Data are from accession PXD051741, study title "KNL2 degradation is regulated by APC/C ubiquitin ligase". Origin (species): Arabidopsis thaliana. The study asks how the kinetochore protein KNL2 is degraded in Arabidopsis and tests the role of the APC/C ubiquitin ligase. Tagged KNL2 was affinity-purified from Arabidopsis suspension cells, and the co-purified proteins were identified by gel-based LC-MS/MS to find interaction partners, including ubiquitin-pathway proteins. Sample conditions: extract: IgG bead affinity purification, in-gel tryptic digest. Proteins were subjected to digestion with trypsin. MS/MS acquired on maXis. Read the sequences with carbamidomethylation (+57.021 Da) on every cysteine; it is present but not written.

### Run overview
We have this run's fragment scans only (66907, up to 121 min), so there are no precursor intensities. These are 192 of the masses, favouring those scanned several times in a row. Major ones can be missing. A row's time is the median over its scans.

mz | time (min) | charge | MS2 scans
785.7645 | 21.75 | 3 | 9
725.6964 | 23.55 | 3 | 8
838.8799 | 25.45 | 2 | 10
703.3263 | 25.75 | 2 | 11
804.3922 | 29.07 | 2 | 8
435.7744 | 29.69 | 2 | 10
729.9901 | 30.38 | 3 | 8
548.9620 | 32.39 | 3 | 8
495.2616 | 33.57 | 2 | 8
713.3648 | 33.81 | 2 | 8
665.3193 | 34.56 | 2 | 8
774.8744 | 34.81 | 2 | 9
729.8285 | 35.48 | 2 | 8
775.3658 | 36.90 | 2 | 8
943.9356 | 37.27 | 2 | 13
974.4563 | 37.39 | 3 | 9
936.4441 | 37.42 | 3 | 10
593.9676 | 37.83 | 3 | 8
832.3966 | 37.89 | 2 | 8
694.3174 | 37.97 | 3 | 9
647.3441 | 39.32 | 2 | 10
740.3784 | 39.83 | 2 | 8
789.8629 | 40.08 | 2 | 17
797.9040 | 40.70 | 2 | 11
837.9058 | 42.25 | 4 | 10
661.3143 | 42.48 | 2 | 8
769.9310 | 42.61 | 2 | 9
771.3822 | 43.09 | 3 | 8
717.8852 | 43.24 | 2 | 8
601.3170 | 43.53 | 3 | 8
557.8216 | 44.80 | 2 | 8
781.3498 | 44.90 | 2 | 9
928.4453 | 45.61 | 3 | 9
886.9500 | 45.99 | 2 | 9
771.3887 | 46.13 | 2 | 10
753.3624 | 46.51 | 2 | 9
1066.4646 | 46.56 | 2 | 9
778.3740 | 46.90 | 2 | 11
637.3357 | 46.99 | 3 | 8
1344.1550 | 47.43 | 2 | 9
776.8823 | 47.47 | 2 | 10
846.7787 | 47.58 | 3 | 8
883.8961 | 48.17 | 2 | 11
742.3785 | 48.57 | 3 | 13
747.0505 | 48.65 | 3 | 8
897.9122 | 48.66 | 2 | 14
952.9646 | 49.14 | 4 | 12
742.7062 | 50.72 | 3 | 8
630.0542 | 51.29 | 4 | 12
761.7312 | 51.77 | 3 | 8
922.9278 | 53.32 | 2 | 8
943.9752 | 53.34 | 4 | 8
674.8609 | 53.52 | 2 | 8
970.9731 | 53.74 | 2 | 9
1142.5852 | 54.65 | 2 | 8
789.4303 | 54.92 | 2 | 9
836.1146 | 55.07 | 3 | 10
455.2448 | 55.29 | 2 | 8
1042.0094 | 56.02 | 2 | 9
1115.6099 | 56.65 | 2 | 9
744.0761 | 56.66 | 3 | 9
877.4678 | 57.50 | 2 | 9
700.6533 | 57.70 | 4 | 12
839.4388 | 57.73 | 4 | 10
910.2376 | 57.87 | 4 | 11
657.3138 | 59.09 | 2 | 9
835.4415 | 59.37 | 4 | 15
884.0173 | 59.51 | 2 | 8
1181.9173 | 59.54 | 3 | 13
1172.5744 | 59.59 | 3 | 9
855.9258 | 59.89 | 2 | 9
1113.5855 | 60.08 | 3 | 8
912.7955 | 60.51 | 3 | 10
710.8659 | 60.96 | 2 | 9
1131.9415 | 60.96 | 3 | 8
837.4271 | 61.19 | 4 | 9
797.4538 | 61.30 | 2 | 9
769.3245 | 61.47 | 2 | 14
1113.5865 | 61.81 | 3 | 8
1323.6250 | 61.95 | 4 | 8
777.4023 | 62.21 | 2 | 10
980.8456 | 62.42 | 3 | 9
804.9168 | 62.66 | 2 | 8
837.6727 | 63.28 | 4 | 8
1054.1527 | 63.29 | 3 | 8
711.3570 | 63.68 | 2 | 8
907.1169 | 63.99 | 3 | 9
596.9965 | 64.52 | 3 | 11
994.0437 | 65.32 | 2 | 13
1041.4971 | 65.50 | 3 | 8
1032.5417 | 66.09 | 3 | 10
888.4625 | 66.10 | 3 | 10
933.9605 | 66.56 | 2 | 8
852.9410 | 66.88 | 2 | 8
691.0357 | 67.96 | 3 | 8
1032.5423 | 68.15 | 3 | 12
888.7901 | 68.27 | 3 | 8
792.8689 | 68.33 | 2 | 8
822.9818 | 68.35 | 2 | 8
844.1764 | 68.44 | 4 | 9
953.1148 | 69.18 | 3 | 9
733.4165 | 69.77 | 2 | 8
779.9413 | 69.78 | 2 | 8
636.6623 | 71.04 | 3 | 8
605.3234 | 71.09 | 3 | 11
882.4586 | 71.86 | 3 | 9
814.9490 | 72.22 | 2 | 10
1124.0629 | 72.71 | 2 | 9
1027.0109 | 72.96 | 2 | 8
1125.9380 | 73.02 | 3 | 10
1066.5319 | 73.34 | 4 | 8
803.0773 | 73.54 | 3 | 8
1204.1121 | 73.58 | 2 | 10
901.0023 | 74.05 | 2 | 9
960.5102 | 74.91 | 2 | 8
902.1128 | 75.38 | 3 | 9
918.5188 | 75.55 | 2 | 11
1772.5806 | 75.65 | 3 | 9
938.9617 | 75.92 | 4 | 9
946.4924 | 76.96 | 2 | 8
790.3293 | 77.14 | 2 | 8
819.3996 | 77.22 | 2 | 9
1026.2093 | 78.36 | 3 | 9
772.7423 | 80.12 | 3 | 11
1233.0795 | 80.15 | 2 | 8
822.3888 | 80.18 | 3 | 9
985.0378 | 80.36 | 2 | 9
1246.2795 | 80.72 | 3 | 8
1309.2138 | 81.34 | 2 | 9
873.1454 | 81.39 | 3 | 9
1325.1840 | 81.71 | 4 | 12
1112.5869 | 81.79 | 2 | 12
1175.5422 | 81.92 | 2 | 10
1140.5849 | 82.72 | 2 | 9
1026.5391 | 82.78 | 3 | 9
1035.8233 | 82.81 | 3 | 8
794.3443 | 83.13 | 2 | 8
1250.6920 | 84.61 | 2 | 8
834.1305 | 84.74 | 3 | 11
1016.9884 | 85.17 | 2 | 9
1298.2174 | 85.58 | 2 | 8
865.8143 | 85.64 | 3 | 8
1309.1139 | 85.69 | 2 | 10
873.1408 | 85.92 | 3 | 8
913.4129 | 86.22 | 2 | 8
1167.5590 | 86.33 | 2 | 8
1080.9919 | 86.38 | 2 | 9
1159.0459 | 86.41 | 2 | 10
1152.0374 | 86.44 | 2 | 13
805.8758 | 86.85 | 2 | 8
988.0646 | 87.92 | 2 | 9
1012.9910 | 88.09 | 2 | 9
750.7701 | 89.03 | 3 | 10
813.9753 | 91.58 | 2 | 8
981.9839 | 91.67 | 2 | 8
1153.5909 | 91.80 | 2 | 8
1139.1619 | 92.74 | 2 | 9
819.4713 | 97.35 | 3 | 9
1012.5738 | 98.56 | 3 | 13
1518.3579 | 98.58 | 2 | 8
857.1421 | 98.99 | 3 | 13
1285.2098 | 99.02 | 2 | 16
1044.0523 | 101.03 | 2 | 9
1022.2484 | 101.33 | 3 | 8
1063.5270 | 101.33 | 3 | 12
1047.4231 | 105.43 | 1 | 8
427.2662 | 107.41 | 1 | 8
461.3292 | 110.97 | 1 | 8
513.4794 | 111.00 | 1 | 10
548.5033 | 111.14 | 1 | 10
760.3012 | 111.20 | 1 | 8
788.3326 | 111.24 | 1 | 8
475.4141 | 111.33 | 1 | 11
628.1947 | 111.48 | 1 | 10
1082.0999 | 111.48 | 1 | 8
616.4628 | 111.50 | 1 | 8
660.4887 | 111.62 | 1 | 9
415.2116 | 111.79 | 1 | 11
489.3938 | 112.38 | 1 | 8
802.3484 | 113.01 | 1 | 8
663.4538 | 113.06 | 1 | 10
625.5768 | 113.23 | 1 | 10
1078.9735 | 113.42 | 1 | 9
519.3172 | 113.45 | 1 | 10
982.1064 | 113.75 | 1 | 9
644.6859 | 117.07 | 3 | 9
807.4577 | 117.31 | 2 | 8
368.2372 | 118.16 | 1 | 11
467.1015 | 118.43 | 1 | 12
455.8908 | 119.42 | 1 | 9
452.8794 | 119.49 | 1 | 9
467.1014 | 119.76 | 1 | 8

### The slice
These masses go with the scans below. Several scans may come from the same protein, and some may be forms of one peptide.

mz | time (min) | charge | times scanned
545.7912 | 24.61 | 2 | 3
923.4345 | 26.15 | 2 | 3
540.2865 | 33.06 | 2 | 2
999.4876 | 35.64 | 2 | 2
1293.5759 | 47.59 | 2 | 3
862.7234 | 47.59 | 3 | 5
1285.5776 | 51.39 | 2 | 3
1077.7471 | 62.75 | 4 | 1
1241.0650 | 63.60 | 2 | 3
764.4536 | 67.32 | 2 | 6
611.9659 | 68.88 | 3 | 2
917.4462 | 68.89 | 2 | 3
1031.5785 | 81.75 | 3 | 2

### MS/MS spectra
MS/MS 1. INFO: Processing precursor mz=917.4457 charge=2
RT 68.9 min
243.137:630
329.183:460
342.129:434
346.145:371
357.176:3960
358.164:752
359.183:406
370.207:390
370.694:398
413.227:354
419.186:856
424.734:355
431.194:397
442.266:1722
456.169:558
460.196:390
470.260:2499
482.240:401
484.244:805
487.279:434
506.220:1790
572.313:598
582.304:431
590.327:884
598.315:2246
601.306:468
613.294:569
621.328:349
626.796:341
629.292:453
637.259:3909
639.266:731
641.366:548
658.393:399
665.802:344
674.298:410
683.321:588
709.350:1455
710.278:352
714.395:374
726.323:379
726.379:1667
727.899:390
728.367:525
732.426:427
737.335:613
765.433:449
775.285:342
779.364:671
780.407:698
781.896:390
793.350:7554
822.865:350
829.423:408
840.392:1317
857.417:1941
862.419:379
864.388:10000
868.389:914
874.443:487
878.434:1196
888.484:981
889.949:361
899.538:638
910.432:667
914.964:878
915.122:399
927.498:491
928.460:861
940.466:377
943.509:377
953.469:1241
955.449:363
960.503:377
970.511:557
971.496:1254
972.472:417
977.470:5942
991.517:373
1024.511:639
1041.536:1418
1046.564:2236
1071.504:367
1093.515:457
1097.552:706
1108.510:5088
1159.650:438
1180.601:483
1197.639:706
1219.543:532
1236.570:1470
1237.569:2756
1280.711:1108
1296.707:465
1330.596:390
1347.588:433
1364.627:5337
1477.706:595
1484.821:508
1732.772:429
Peptide call: LENIQQMIAGVMSEDR [0.99]
Protein: Importin subunit alpha-6 (IMPA6, Q9FWY7)
Peak annotations: 329.183 = a3, 357.176 = b3, 370.207 = internal-IQQ, 419.186 = y3, 442.266 = a4, 470.260 = b4, 506.220 = y4, 598.315 = b5, 637.259 = y5, 674.298 = y12-17(2+), 709.350 = b6-17, 726.379 = b6, 793.350 = y7, 829.423 = a7, 840.392 = b7-17, 857.417 = b7, 864.388 = y8, 953.469 = b8-17, 977.470 = y9, 1024.511 = b9-17, 1041.536 = b9, 1108.510 = y10, 1180.601 = b11-17, 1219.543 = y11-17, 1236.570 = y11, 1364.627 = y12, 1477.706 = y13

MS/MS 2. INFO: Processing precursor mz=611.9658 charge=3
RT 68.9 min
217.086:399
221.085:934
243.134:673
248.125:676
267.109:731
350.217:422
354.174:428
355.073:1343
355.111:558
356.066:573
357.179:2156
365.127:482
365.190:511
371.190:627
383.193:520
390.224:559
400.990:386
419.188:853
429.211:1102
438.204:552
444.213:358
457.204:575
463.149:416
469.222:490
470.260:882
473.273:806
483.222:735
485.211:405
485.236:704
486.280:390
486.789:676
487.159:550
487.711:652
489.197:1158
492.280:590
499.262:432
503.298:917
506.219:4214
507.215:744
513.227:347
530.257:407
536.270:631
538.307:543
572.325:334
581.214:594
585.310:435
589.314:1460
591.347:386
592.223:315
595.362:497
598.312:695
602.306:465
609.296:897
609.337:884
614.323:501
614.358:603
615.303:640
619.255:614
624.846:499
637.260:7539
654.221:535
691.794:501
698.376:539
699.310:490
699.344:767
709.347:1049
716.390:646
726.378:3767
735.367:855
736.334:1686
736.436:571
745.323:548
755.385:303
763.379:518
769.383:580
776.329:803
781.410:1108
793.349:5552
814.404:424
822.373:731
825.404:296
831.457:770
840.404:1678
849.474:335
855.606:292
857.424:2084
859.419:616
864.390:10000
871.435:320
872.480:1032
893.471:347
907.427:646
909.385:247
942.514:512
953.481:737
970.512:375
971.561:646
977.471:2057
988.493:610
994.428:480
The same neutral mass as scan 1, in a different charge state and at about the same time. Shared peaks include that scan's b6, b7, y3, y4, y5, y7, y8 and y9.
Peptide call: LENIQQMIAGVMSEDR [0.99]
Protein: Importin subunit alpha-6 (IMPA6, Q9FWY7)
Peak annotations: 243.134 = b2, 357.179 = b3, 419.188 = y3, 463.149 = internal-MSED, 470.260 = b4, 485.236 = internal-ENIQ, 489.197 = y4-17, 506.219 = y4, 598.312 = b5, 619.255 = y5-18, 637.260 = y5, 709.347 = b6-17, 726.378 = b6, 736.334 = y6, 776.329 = y7-17, 793.349 = y7, 857.424 = b7, 864.390 = y8, 953.481 = b8-17, 977.471 = y9

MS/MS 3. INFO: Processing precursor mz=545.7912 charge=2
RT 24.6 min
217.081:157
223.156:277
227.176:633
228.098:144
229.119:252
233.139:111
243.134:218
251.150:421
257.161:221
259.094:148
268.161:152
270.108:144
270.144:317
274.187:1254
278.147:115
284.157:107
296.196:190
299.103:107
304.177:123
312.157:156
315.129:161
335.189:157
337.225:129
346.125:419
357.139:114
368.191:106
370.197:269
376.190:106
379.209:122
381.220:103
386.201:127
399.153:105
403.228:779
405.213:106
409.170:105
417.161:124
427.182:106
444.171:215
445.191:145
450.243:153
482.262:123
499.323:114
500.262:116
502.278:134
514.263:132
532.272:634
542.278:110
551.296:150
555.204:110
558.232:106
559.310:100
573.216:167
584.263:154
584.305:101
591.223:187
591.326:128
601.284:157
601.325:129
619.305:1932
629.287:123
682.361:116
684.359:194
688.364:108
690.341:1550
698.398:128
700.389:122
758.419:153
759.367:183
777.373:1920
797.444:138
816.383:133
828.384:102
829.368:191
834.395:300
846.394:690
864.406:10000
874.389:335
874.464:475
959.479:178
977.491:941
Peptide call: LLSSASEEVR [0.99]
Protein: Importin subunit alpha-6 (IMPA6, Q9FWY7)
Peak annotations: 217.081 = internal-SE, 227.176 = b2, 229.119 = internal-EV, 257.161 = y2-17, 259.094 = internal-EE, 274.187 = y2, 296.196 = b3-18, 346.125 = internal-SEE, 386.201 = y3-17, 403.228 = y3, 417.161 = internal-ASEE, 445.191 = internal-SEEV, 514.263 = y4-18, 532.272 = y4, 559.310 = b6, 619.305 = y5, 690.341 = y6, 759.367 = y7-18, 777.373 = y7, 846.394 = y8-18, 864.406 = y8, 959.479 = y9-18, 977.491 = y9
Further peaks fit a co-eluting peptide: HIHLAQHLTTFTSK [z=3] - 251.150 = b2, 482.262 = y4, 684.359 = y6, 700.389 = b6, 797.444 = y7

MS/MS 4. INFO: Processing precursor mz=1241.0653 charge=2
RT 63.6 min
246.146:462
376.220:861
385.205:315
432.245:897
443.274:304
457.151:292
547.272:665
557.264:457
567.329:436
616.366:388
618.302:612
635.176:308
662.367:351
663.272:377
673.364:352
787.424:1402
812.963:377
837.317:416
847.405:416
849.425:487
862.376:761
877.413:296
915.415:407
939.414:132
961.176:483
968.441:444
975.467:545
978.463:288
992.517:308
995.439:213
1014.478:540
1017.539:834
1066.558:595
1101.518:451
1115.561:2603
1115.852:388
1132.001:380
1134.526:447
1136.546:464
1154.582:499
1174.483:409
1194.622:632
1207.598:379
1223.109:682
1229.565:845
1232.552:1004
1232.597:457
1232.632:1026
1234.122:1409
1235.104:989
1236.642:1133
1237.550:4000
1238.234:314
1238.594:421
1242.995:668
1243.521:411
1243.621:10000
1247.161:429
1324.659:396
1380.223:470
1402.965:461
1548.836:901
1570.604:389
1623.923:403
Peptide call: NLGNTGNDNLYAQMIEDADGLDK [0.90]
Protein: Importin subunit alpha-6 (IMPA6, Q9FWY7)
Peak annotations: 432.245 = y4, 547.272 = y5, 557.264 = b6, 618.302 = y6, 862.376 = y8, 975.467 = y9, 995.439 = b10-18, 1229.565 = b12-18, 1232.552 = p-17(2+)

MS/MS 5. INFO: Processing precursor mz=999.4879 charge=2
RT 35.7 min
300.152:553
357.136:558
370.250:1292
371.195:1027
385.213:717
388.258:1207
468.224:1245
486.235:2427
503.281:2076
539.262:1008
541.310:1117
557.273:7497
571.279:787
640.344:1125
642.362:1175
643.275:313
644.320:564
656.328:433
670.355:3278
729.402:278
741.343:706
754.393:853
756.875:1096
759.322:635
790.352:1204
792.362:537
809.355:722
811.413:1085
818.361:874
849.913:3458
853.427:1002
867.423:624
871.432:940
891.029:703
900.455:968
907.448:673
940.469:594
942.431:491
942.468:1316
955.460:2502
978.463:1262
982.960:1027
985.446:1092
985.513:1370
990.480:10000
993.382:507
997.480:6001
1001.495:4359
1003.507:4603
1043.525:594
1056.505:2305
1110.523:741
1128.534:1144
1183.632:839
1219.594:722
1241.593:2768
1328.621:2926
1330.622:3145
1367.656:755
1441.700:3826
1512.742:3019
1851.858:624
Peptide call: EAVWAISNATSGGNHDQIK [0.99]
Protein: Importin subunit alpha-6 (IMPA6, Q9FWY7)
Peak annotations: 300.152 = b3, 388.258 = y3, 468.224 = b4-18, 486.235 = b4, 503.281 = y4, 539.262 = b5-18, 557.273 = b5, 640.344 = y5, 642.362 = a6, 670.355 = b6, 754.393 = y6, 756.875 = y15(2+), 811.413 = y7, 849.913 = y16(2+), 853.427 = b8-18, 871.432 = b8, 942.468 = b9, 955.460 = y9, 990.480 = p-18(2+), 1043.525 = b10, 1056.505 = y10, 1110.523 = y11-17, 1241.593 = y12, 1328.621 = y13, 1441.700 = y14, 1512.742 = y15, 1851.858 = b18

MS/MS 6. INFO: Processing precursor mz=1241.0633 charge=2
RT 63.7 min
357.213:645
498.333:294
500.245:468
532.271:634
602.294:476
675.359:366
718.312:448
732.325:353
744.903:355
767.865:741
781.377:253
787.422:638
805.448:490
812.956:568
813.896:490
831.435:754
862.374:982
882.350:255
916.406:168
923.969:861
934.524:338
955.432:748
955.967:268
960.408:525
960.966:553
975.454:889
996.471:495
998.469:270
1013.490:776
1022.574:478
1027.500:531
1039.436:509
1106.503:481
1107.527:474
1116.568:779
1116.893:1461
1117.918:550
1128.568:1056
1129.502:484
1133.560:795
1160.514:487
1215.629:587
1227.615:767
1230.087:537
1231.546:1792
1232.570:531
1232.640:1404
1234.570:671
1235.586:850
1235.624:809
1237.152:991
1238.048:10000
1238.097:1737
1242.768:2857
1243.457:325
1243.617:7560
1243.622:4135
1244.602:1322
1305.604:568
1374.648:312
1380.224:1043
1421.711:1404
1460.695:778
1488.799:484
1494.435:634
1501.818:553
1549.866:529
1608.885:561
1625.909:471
Peptide call: NLGNTGNDNLYAQMIEDADGLDK [0.90]
Protein: Importin subunit alpha-6 (IMPA6, Q9FWY7)
Peak annotations: 357.213 = y3-18, 500.245 = b5, 862.374 = y8, 975.454 = y9, 1106.503 = y10, 1232.570 = p-17(2+), 1234.570 = y11, 1305.604 = y12

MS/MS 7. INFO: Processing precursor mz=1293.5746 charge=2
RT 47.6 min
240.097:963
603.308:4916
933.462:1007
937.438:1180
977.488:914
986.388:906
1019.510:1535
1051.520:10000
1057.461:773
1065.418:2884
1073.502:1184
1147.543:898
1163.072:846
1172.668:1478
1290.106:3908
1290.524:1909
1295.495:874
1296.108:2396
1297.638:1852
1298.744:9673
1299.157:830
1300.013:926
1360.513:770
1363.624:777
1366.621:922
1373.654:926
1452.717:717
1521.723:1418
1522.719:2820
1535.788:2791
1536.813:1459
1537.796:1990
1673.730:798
Peptide call: EGFNPSM[Oxidation]ASQPGQDFSSSLPTETR [0.60]
Protein: Importin subunit alpha-6 (IMPA6, Q9FWY7), if the peptide is right
Peak annotations: 603.308 = y5, 977.488 = y9, 1065.418 = b10, 1521.723 = y14

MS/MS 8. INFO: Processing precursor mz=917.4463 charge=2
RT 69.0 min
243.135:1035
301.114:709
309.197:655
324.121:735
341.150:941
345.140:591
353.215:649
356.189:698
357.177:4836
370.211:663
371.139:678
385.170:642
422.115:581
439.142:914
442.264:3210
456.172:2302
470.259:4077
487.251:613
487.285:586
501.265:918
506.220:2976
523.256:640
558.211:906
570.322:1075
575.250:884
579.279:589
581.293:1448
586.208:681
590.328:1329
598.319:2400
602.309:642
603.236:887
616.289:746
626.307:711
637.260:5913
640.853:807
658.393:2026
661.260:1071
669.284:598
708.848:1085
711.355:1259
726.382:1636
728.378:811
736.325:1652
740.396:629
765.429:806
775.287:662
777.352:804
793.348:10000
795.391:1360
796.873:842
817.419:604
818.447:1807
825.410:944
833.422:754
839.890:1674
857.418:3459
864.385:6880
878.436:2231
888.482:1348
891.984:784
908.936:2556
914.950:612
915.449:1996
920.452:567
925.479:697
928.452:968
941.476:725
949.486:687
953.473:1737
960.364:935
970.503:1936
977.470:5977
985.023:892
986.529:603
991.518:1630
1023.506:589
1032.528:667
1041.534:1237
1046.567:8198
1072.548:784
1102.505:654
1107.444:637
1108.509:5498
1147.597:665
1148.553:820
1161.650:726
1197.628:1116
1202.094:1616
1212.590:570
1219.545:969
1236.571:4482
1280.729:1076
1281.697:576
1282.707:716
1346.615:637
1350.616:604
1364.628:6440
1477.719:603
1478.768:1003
The same precursor as scan 1 and at about the same time. Recurring here: scan 1's y5, y7, y8, y9, y10, y11, y12 and y13.
Peptide call: LENIQQMIAGVMSEDR [0.99]
Protein: Importin subunit alpha-6 (IMPA6, Q9FWY7)
Peak annotations: 243.135 = b2, 357.177 = b3, 370.211 = internal-IQQ, 442.264 = a4, 470.259 = b4, 506.220 = y4, 570.322 = a5, 581.293 = b5-17, 598.319 = b5, 637.260 = y5, 726.382 = b6, 736.325 = y6, 793.348 = y7, 857.418 = b7, 864.385 = y8, 908.936 = p-17(2+), 953.473 = b8-17, 970.503 = b8, 977.470 = y9, 1041.534 = b9, 1108.509 = y10, 1197.628 = b11, 1219.545 = y11-17, 1236.571 = y11, 1346.615 = y12-18, 1364.628 = y12, 1477.719 = y13

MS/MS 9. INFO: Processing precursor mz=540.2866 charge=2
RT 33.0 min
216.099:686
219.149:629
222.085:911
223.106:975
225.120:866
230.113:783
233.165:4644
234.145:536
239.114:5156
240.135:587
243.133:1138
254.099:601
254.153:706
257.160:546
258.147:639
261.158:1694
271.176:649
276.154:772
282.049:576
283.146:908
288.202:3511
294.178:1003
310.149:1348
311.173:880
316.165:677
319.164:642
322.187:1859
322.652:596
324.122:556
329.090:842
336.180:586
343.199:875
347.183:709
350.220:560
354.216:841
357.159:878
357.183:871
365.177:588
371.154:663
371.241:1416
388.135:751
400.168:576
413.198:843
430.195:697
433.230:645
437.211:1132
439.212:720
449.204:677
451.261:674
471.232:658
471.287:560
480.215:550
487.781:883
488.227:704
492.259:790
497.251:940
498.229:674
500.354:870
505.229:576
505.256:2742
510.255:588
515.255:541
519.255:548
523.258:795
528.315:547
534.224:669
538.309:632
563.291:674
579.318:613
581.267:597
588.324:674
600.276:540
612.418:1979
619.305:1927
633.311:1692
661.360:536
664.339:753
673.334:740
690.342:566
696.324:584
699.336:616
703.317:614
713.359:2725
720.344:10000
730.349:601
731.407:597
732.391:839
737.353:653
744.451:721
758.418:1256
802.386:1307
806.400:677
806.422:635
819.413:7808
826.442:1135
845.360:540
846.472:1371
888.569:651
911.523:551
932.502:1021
Peptide call: FLVSQGCIR [0.99]
Protein: Importin subunit alpha-6 (IMPA6, Q9FWY7)
Peak annotations: 233.165 = a2, 261.158 = b2, 271.176 = y2-17, 288.202 = y2, 488.227 = y4-17, 505.256 = y4, 633.311 = y5, 703.317 = y6-17, 720.344 = y6, 802.386 = y7-17, 819.413 = y7, 932.502 = y8

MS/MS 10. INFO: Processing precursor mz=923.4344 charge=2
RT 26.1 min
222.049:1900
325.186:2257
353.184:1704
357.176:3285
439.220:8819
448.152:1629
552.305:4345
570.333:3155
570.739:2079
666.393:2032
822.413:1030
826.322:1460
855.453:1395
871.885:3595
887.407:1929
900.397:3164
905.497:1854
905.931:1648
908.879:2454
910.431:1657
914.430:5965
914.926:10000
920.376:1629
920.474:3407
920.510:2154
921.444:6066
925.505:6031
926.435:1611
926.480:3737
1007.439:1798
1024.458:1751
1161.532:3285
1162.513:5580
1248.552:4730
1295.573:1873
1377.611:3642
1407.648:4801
Peptide call: IENLQSHDNNEIYEK [0.90]
Protein: Importin subunit alpha-6 (IMPA6, Q9FWY7) (or a close relative)
Peak annotations: 357.176 = b3, 439.220 = y3, 552.305 = y4, 822.413 = b7, 914.430 = p-18(2+), 914.926 = p-17(2+), 1007.439 = y8-17, 1024.458 = y8, 1161.532 = y9, 1248.552 = y10, 1407.648 = b12

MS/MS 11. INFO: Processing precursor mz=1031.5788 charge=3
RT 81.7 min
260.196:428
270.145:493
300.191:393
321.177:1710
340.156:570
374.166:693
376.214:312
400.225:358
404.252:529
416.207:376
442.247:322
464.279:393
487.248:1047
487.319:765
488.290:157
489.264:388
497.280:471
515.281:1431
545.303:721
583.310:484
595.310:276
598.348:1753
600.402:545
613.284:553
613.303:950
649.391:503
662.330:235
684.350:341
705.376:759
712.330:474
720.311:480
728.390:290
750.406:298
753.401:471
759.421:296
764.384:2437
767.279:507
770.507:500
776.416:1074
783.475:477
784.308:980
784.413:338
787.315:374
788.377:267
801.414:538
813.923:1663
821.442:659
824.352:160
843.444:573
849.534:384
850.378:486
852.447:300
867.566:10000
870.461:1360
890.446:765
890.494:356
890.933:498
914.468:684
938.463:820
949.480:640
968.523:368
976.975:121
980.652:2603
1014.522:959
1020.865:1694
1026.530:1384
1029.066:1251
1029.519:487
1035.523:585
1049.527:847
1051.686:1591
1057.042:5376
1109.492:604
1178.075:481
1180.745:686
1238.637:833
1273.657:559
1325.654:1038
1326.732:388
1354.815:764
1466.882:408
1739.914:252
Peptide call: TIGNIVTGDDIQTQAVISSQALPGLLNLLK [0.90]
Protein: Importin subunit alpha-6 (IMPA6, Q9FWY7)
Peak annotations: 260.196 = y2, 300.191 = internal-VIS, 374.166 = internal-SSQA, 487.319 = y4, 598.348 = b6, 600.402 = y5, 770.507 = y7, 783.475 = y15(2+), 867.566 = y8, 980.652 = y9, 1051.686 = y10, 1466.882 = y14, 1739.914 = b17

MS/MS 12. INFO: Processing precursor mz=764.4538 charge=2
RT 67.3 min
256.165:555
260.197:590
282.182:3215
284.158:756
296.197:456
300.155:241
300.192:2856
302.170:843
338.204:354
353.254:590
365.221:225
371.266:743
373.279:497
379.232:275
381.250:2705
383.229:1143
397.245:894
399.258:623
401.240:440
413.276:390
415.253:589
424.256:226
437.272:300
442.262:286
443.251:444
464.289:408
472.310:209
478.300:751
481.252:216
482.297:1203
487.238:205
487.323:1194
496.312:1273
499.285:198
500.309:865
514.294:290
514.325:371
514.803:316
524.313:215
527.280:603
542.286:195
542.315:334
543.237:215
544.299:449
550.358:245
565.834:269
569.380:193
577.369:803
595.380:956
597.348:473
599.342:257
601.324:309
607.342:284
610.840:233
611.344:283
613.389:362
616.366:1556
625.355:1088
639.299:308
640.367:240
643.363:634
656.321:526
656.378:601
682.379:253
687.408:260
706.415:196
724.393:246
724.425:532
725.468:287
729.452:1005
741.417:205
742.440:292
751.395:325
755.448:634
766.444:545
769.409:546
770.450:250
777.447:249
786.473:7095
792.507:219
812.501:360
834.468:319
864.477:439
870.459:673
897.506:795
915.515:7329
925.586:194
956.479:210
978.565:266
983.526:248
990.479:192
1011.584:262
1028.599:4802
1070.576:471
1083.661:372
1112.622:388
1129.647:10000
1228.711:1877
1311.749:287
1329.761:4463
Peptide call: VVTVTLEGLENILK [0.99]
Protein: Importin subunit alpha-6 (IMPA6, Q9FWY7)
Peak annotations: 260.197 = y2, 282.182 = b3-18, 284.158 = internal-TVT-18, 300.155 = internal-LEG, 300.192 = b3, 302.170 = internal-TVT, 371.266 = a4, 373.279 = y3, 381.250 = b4-18, 399.258 = b4, 401.240 = internal-VTVT, 415.253 = internal-TVTL, 443.251 = internal-VTLE, 472.310 = a5, 482.297 = b5-18, 487.323 = y4, 500.309 = b5, 514.803 = y9(2+), 595.380 = b6-18, 599.342 = y5-17, 613.389 = b6, 616.366 = y5, 656.378 = y12-18(2+), 724.425 = b7-18, 729.452 = y6, 742.440 = b7, 755.448 = p-18(2+), 786.473 = y7, 897.506 = y8-18, 915.515 = y8, 1028.599 = y9, 1112.622 = y10-17, 1129.647 = y10, 1228.711 = y11, 1311.749 = y12-18, 1329.761 = y12

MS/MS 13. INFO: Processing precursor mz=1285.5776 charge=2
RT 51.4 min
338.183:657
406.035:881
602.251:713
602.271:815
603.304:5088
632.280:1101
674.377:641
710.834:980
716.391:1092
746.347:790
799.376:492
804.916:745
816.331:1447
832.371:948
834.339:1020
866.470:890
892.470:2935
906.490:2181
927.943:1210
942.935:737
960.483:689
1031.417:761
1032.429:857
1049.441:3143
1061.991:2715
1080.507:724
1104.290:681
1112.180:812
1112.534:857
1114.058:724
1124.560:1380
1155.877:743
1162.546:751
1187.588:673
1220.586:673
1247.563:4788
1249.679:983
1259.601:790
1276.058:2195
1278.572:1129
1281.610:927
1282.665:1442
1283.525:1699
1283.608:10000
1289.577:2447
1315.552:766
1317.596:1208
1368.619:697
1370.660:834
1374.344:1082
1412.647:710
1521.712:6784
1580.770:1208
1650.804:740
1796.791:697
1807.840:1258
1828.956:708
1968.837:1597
Peptide call: EGFNPSMASQPGQDFSSSLPTETR [0.90]
Protein: Importin subunit alpha-6 (IMPA6, Q9FWY7)
Peak annotations: 603.304 = y5, 632.280 = b6, 716.391 = y6, 816.331 = b8-18, 834.339 = b8, 1031.417 = b10-18, 1032.429 = b10-17, 1049.441 = b10, 1061.991 = y20(2+), 1124.560 = y10, 1521.712 = y14, 1807.840 = y17

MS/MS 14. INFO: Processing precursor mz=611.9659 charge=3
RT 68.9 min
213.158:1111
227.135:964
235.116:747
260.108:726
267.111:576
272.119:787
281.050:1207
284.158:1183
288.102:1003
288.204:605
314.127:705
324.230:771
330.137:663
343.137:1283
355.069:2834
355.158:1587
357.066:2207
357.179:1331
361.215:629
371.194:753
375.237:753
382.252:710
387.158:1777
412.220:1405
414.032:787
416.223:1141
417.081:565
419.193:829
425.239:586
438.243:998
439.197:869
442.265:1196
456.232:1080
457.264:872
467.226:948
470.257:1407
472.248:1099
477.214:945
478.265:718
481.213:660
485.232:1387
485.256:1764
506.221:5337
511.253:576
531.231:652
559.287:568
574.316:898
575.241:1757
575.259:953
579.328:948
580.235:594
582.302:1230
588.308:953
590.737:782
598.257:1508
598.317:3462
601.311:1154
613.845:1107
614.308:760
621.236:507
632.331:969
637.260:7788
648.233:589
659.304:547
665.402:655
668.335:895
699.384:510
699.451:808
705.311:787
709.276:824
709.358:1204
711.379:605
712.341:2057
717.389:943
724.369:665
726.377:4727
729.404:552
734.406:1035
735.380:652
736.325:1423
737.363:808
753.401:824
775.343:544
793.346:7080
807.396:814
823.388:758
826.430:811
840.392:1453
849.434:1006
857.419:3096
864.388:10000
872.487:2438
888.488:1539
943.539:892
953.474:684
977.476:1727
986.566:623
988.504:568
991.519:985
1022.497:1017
Same precursor as scan 2 and at about the same time. The peaks in common include scan 2's b7, y3, y4, y5, y6, y7, y8 and y9.
Peptide call: LENIQQMIAGVMSEDR [0.99]
Protein: Importin subunit alpha-6 (IMPA6, Q9FWY7)
Peak annotations: 357.179 = b3, 419.193 = y3, 442.265 = a4, 470.257 = b4, 485.232 = internal-ENIQ, 506.221 = y4, 598.317 = b5, 637.260 = y5, 709.358 = b6-17, 726.377 = b6, 736.325 = y6, 775.343 = y7-18, 793.346 = y7, 840.392 = b7-17, 857.419 = b7, 864.388 = y8, 953.474 = b8-17, 977.476 = y9

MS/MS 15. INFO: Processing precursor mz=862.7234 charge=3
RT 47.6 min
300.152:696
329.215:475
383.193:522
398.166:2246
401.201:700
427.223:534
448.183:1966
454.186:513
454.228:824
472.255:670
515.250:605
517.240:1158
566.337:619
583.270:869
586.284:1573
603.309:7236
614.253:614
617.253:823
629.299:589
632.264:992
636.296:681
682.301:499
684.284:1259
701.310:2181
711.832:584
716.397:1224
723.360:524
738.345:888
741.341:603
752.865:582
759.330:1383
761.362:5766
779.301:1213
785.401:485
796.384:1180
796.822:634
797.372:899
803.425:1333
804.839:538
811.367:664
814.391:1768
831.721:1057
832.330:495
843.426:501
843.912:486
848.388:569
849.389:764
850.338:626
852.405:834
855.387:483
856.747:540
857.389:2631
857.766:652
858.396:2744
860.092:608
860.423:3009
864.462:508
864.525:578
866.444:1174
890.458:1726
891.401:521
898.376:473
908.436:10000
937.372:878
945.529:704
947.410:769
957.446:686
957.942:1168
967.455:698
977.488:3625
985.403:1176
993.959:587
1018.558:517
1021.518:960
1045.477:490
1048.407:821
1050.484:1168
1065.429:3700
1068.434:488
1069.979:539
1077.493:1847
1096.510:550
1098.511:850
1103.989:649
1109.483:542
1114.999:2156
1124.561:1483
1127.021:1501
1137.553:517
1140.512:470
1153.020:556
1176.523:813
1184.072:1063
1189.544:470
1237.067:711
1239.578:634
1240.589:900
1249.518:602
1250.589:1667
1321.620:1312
Compared with scan 13, the neutral mass is about 16.01 Da heavier. Shared peaks include that scan's y5, y6 and y10. Moved by the same mass, divided by the ion's charge: that scan's b8 to 850.338, b10 to 1065.429, y20(2+) to 1069.979.
Peptide call: EGFNPSM[Oxidation]ASQPGQDFSSSLPTETR [0.90]
Protein: Importin subunit alpha-6 (IMPA6, Q9FWY7)
Peak annotations: 398.166 = internal-PGQD, 448.183 = b4, 586.284 = y5-17, 603.309 = y5, 614.253 = b6-18, 632.264 = b6, 716.397 = y6, 761.362 = y14(2+), 779.301 = b7, 803.425 = y7, 832.330 = b8-18, 850.338 = b8, 890.458 = y8, 937.372 = b9, 977.488 = y9, 1048.407 = b10-17, 1065.429 = b10, 1069.979 = y20(2+), 1124.561 = y10, 1239.578 = y11, 1240.589 = y11+i
Further peaks fit a co-eluting peptide: LDATANDIPSDTFDVK [z=2] - 401.201 = b4, 701.310 = b7, 814.391 = b8, 908.436 = y8, 1021.518 = y9, 1250.589 = y11, 1321.620 = y12

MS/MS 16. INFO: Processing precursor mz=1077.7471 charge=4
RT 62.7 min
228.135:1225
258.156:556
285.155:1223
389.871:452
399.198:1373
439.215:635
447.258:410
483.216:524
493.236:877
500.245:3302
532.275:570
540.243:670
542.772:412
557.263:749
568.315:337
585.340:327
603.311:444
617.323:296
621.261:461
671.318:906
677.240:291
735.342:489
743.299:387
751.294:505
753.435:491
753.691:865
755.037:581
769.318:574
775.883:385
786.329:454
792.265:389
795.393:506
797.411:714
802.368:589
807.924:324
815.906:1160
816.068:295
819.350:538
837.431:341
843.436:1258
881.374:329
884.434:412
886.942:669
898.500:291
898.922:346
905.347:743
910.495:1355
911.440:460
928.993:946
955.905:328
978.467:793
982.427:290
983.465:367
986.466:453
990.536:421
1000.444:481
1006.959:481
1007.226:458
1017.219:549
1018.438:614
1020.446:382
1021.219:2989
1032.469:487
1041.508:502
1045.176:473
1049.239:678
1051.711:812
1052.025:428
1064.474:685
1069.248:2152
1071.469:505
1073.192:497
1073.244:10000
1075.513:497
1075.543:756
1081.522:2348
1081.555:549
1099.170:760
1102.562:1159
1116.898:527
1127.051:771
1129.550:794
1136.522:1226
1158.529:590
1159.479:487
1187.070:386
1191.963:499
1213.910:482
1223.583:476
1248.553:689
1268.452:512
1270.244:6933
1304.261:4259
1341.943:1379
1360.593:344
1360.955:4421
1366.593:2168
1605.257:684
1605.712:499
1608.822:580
Peptide call: NLGNTGNDNLYAQMIEDADGLDKIENLQSHDNNEIYEK [0.90]
Protein: Importin subunit alpha-6 (IMPA6, Q9FWY7)
Peak annotations: 228.135 = b2, 285.155 = b3, 399.198 = b4, 439.215 = y3, 483.216 = b5-17, 500.245 = b5, 540.243 = b6-17, 557.263 = b6, 671.318 = b7, 753.691 = y19(3+), 769.318 = b8-17, 786.329 = b8, 795.393 = y6, 802.368 = y13(2+), 978.467 = y25(3+), 1049.239 = y37(4+), 1073.244 = p-18(4+), 1099.170 = y28(3+), 1158.529 = b11-18, 1159.479 = b11-17, 1248.553 = y10, 1270.244 = y33(3+), 1341.943 = y35(3+), 1360.955 = y36(3+)

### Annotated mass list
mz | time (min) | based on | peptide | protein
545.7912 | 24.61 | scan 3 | LLSSASEEVR | IMPA6
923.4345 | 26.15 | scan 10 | IENLQSHDNNEIYEK | IMPA6 (or a close relative)
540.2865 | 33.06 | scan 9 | FLVSQGCIR | IMPA6
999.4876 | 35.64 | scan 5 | EAVWAISNATSGGNHDQIK | IMPA6
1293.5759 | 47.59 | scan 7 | EGFNPSM[Oxidation]ASQPGQDFSSSLPTETR (uncertain) | IMPA6, if the peptide is right
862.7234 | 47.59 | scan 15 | EGFNPSM[Oxidation]ASQPGQDFSSSLPTETR | IMPA6
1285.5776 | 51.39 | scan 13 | EGFNPSMASQPGQDFSSSLPTETR | IMPA6
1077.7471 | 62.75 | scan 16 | NLGNTGNDNLYAQMIEDADGLDKIENLQSHDNNEIYEK | IMPA6
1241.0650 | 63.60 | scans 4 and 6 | NLGNTGNDNLYAQMIEDADGLDK | IMPA6
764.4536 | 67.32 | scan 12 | VVTVTLEGLENILK | IMPA6
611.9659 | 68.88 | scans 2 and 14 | LENIQQMIAGVMSEDR | IMPA6
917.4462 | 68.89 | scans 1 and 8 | LENIQQMIAGVMSEDR | IMPA6
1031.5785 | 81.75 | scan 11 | TIGNIVTGDDIQTQAVISSQALPGLLNLLK | IMPA6

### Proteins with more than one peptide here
- Scans 1, 2, 3, 4, 5, 6, 8, 9, 10, 11, 12, 13, 14, 15 and 16: 10 peptides of Importin subunit alpha-6 (IMPA6, Q9FWY7). These scans cover residues 51-90, 170-179, 311-340, 392-419, 432-445 and 452-489 of its 538 residues. 1 of the peptides could also come from a close relative. Scan 7 may belong here too.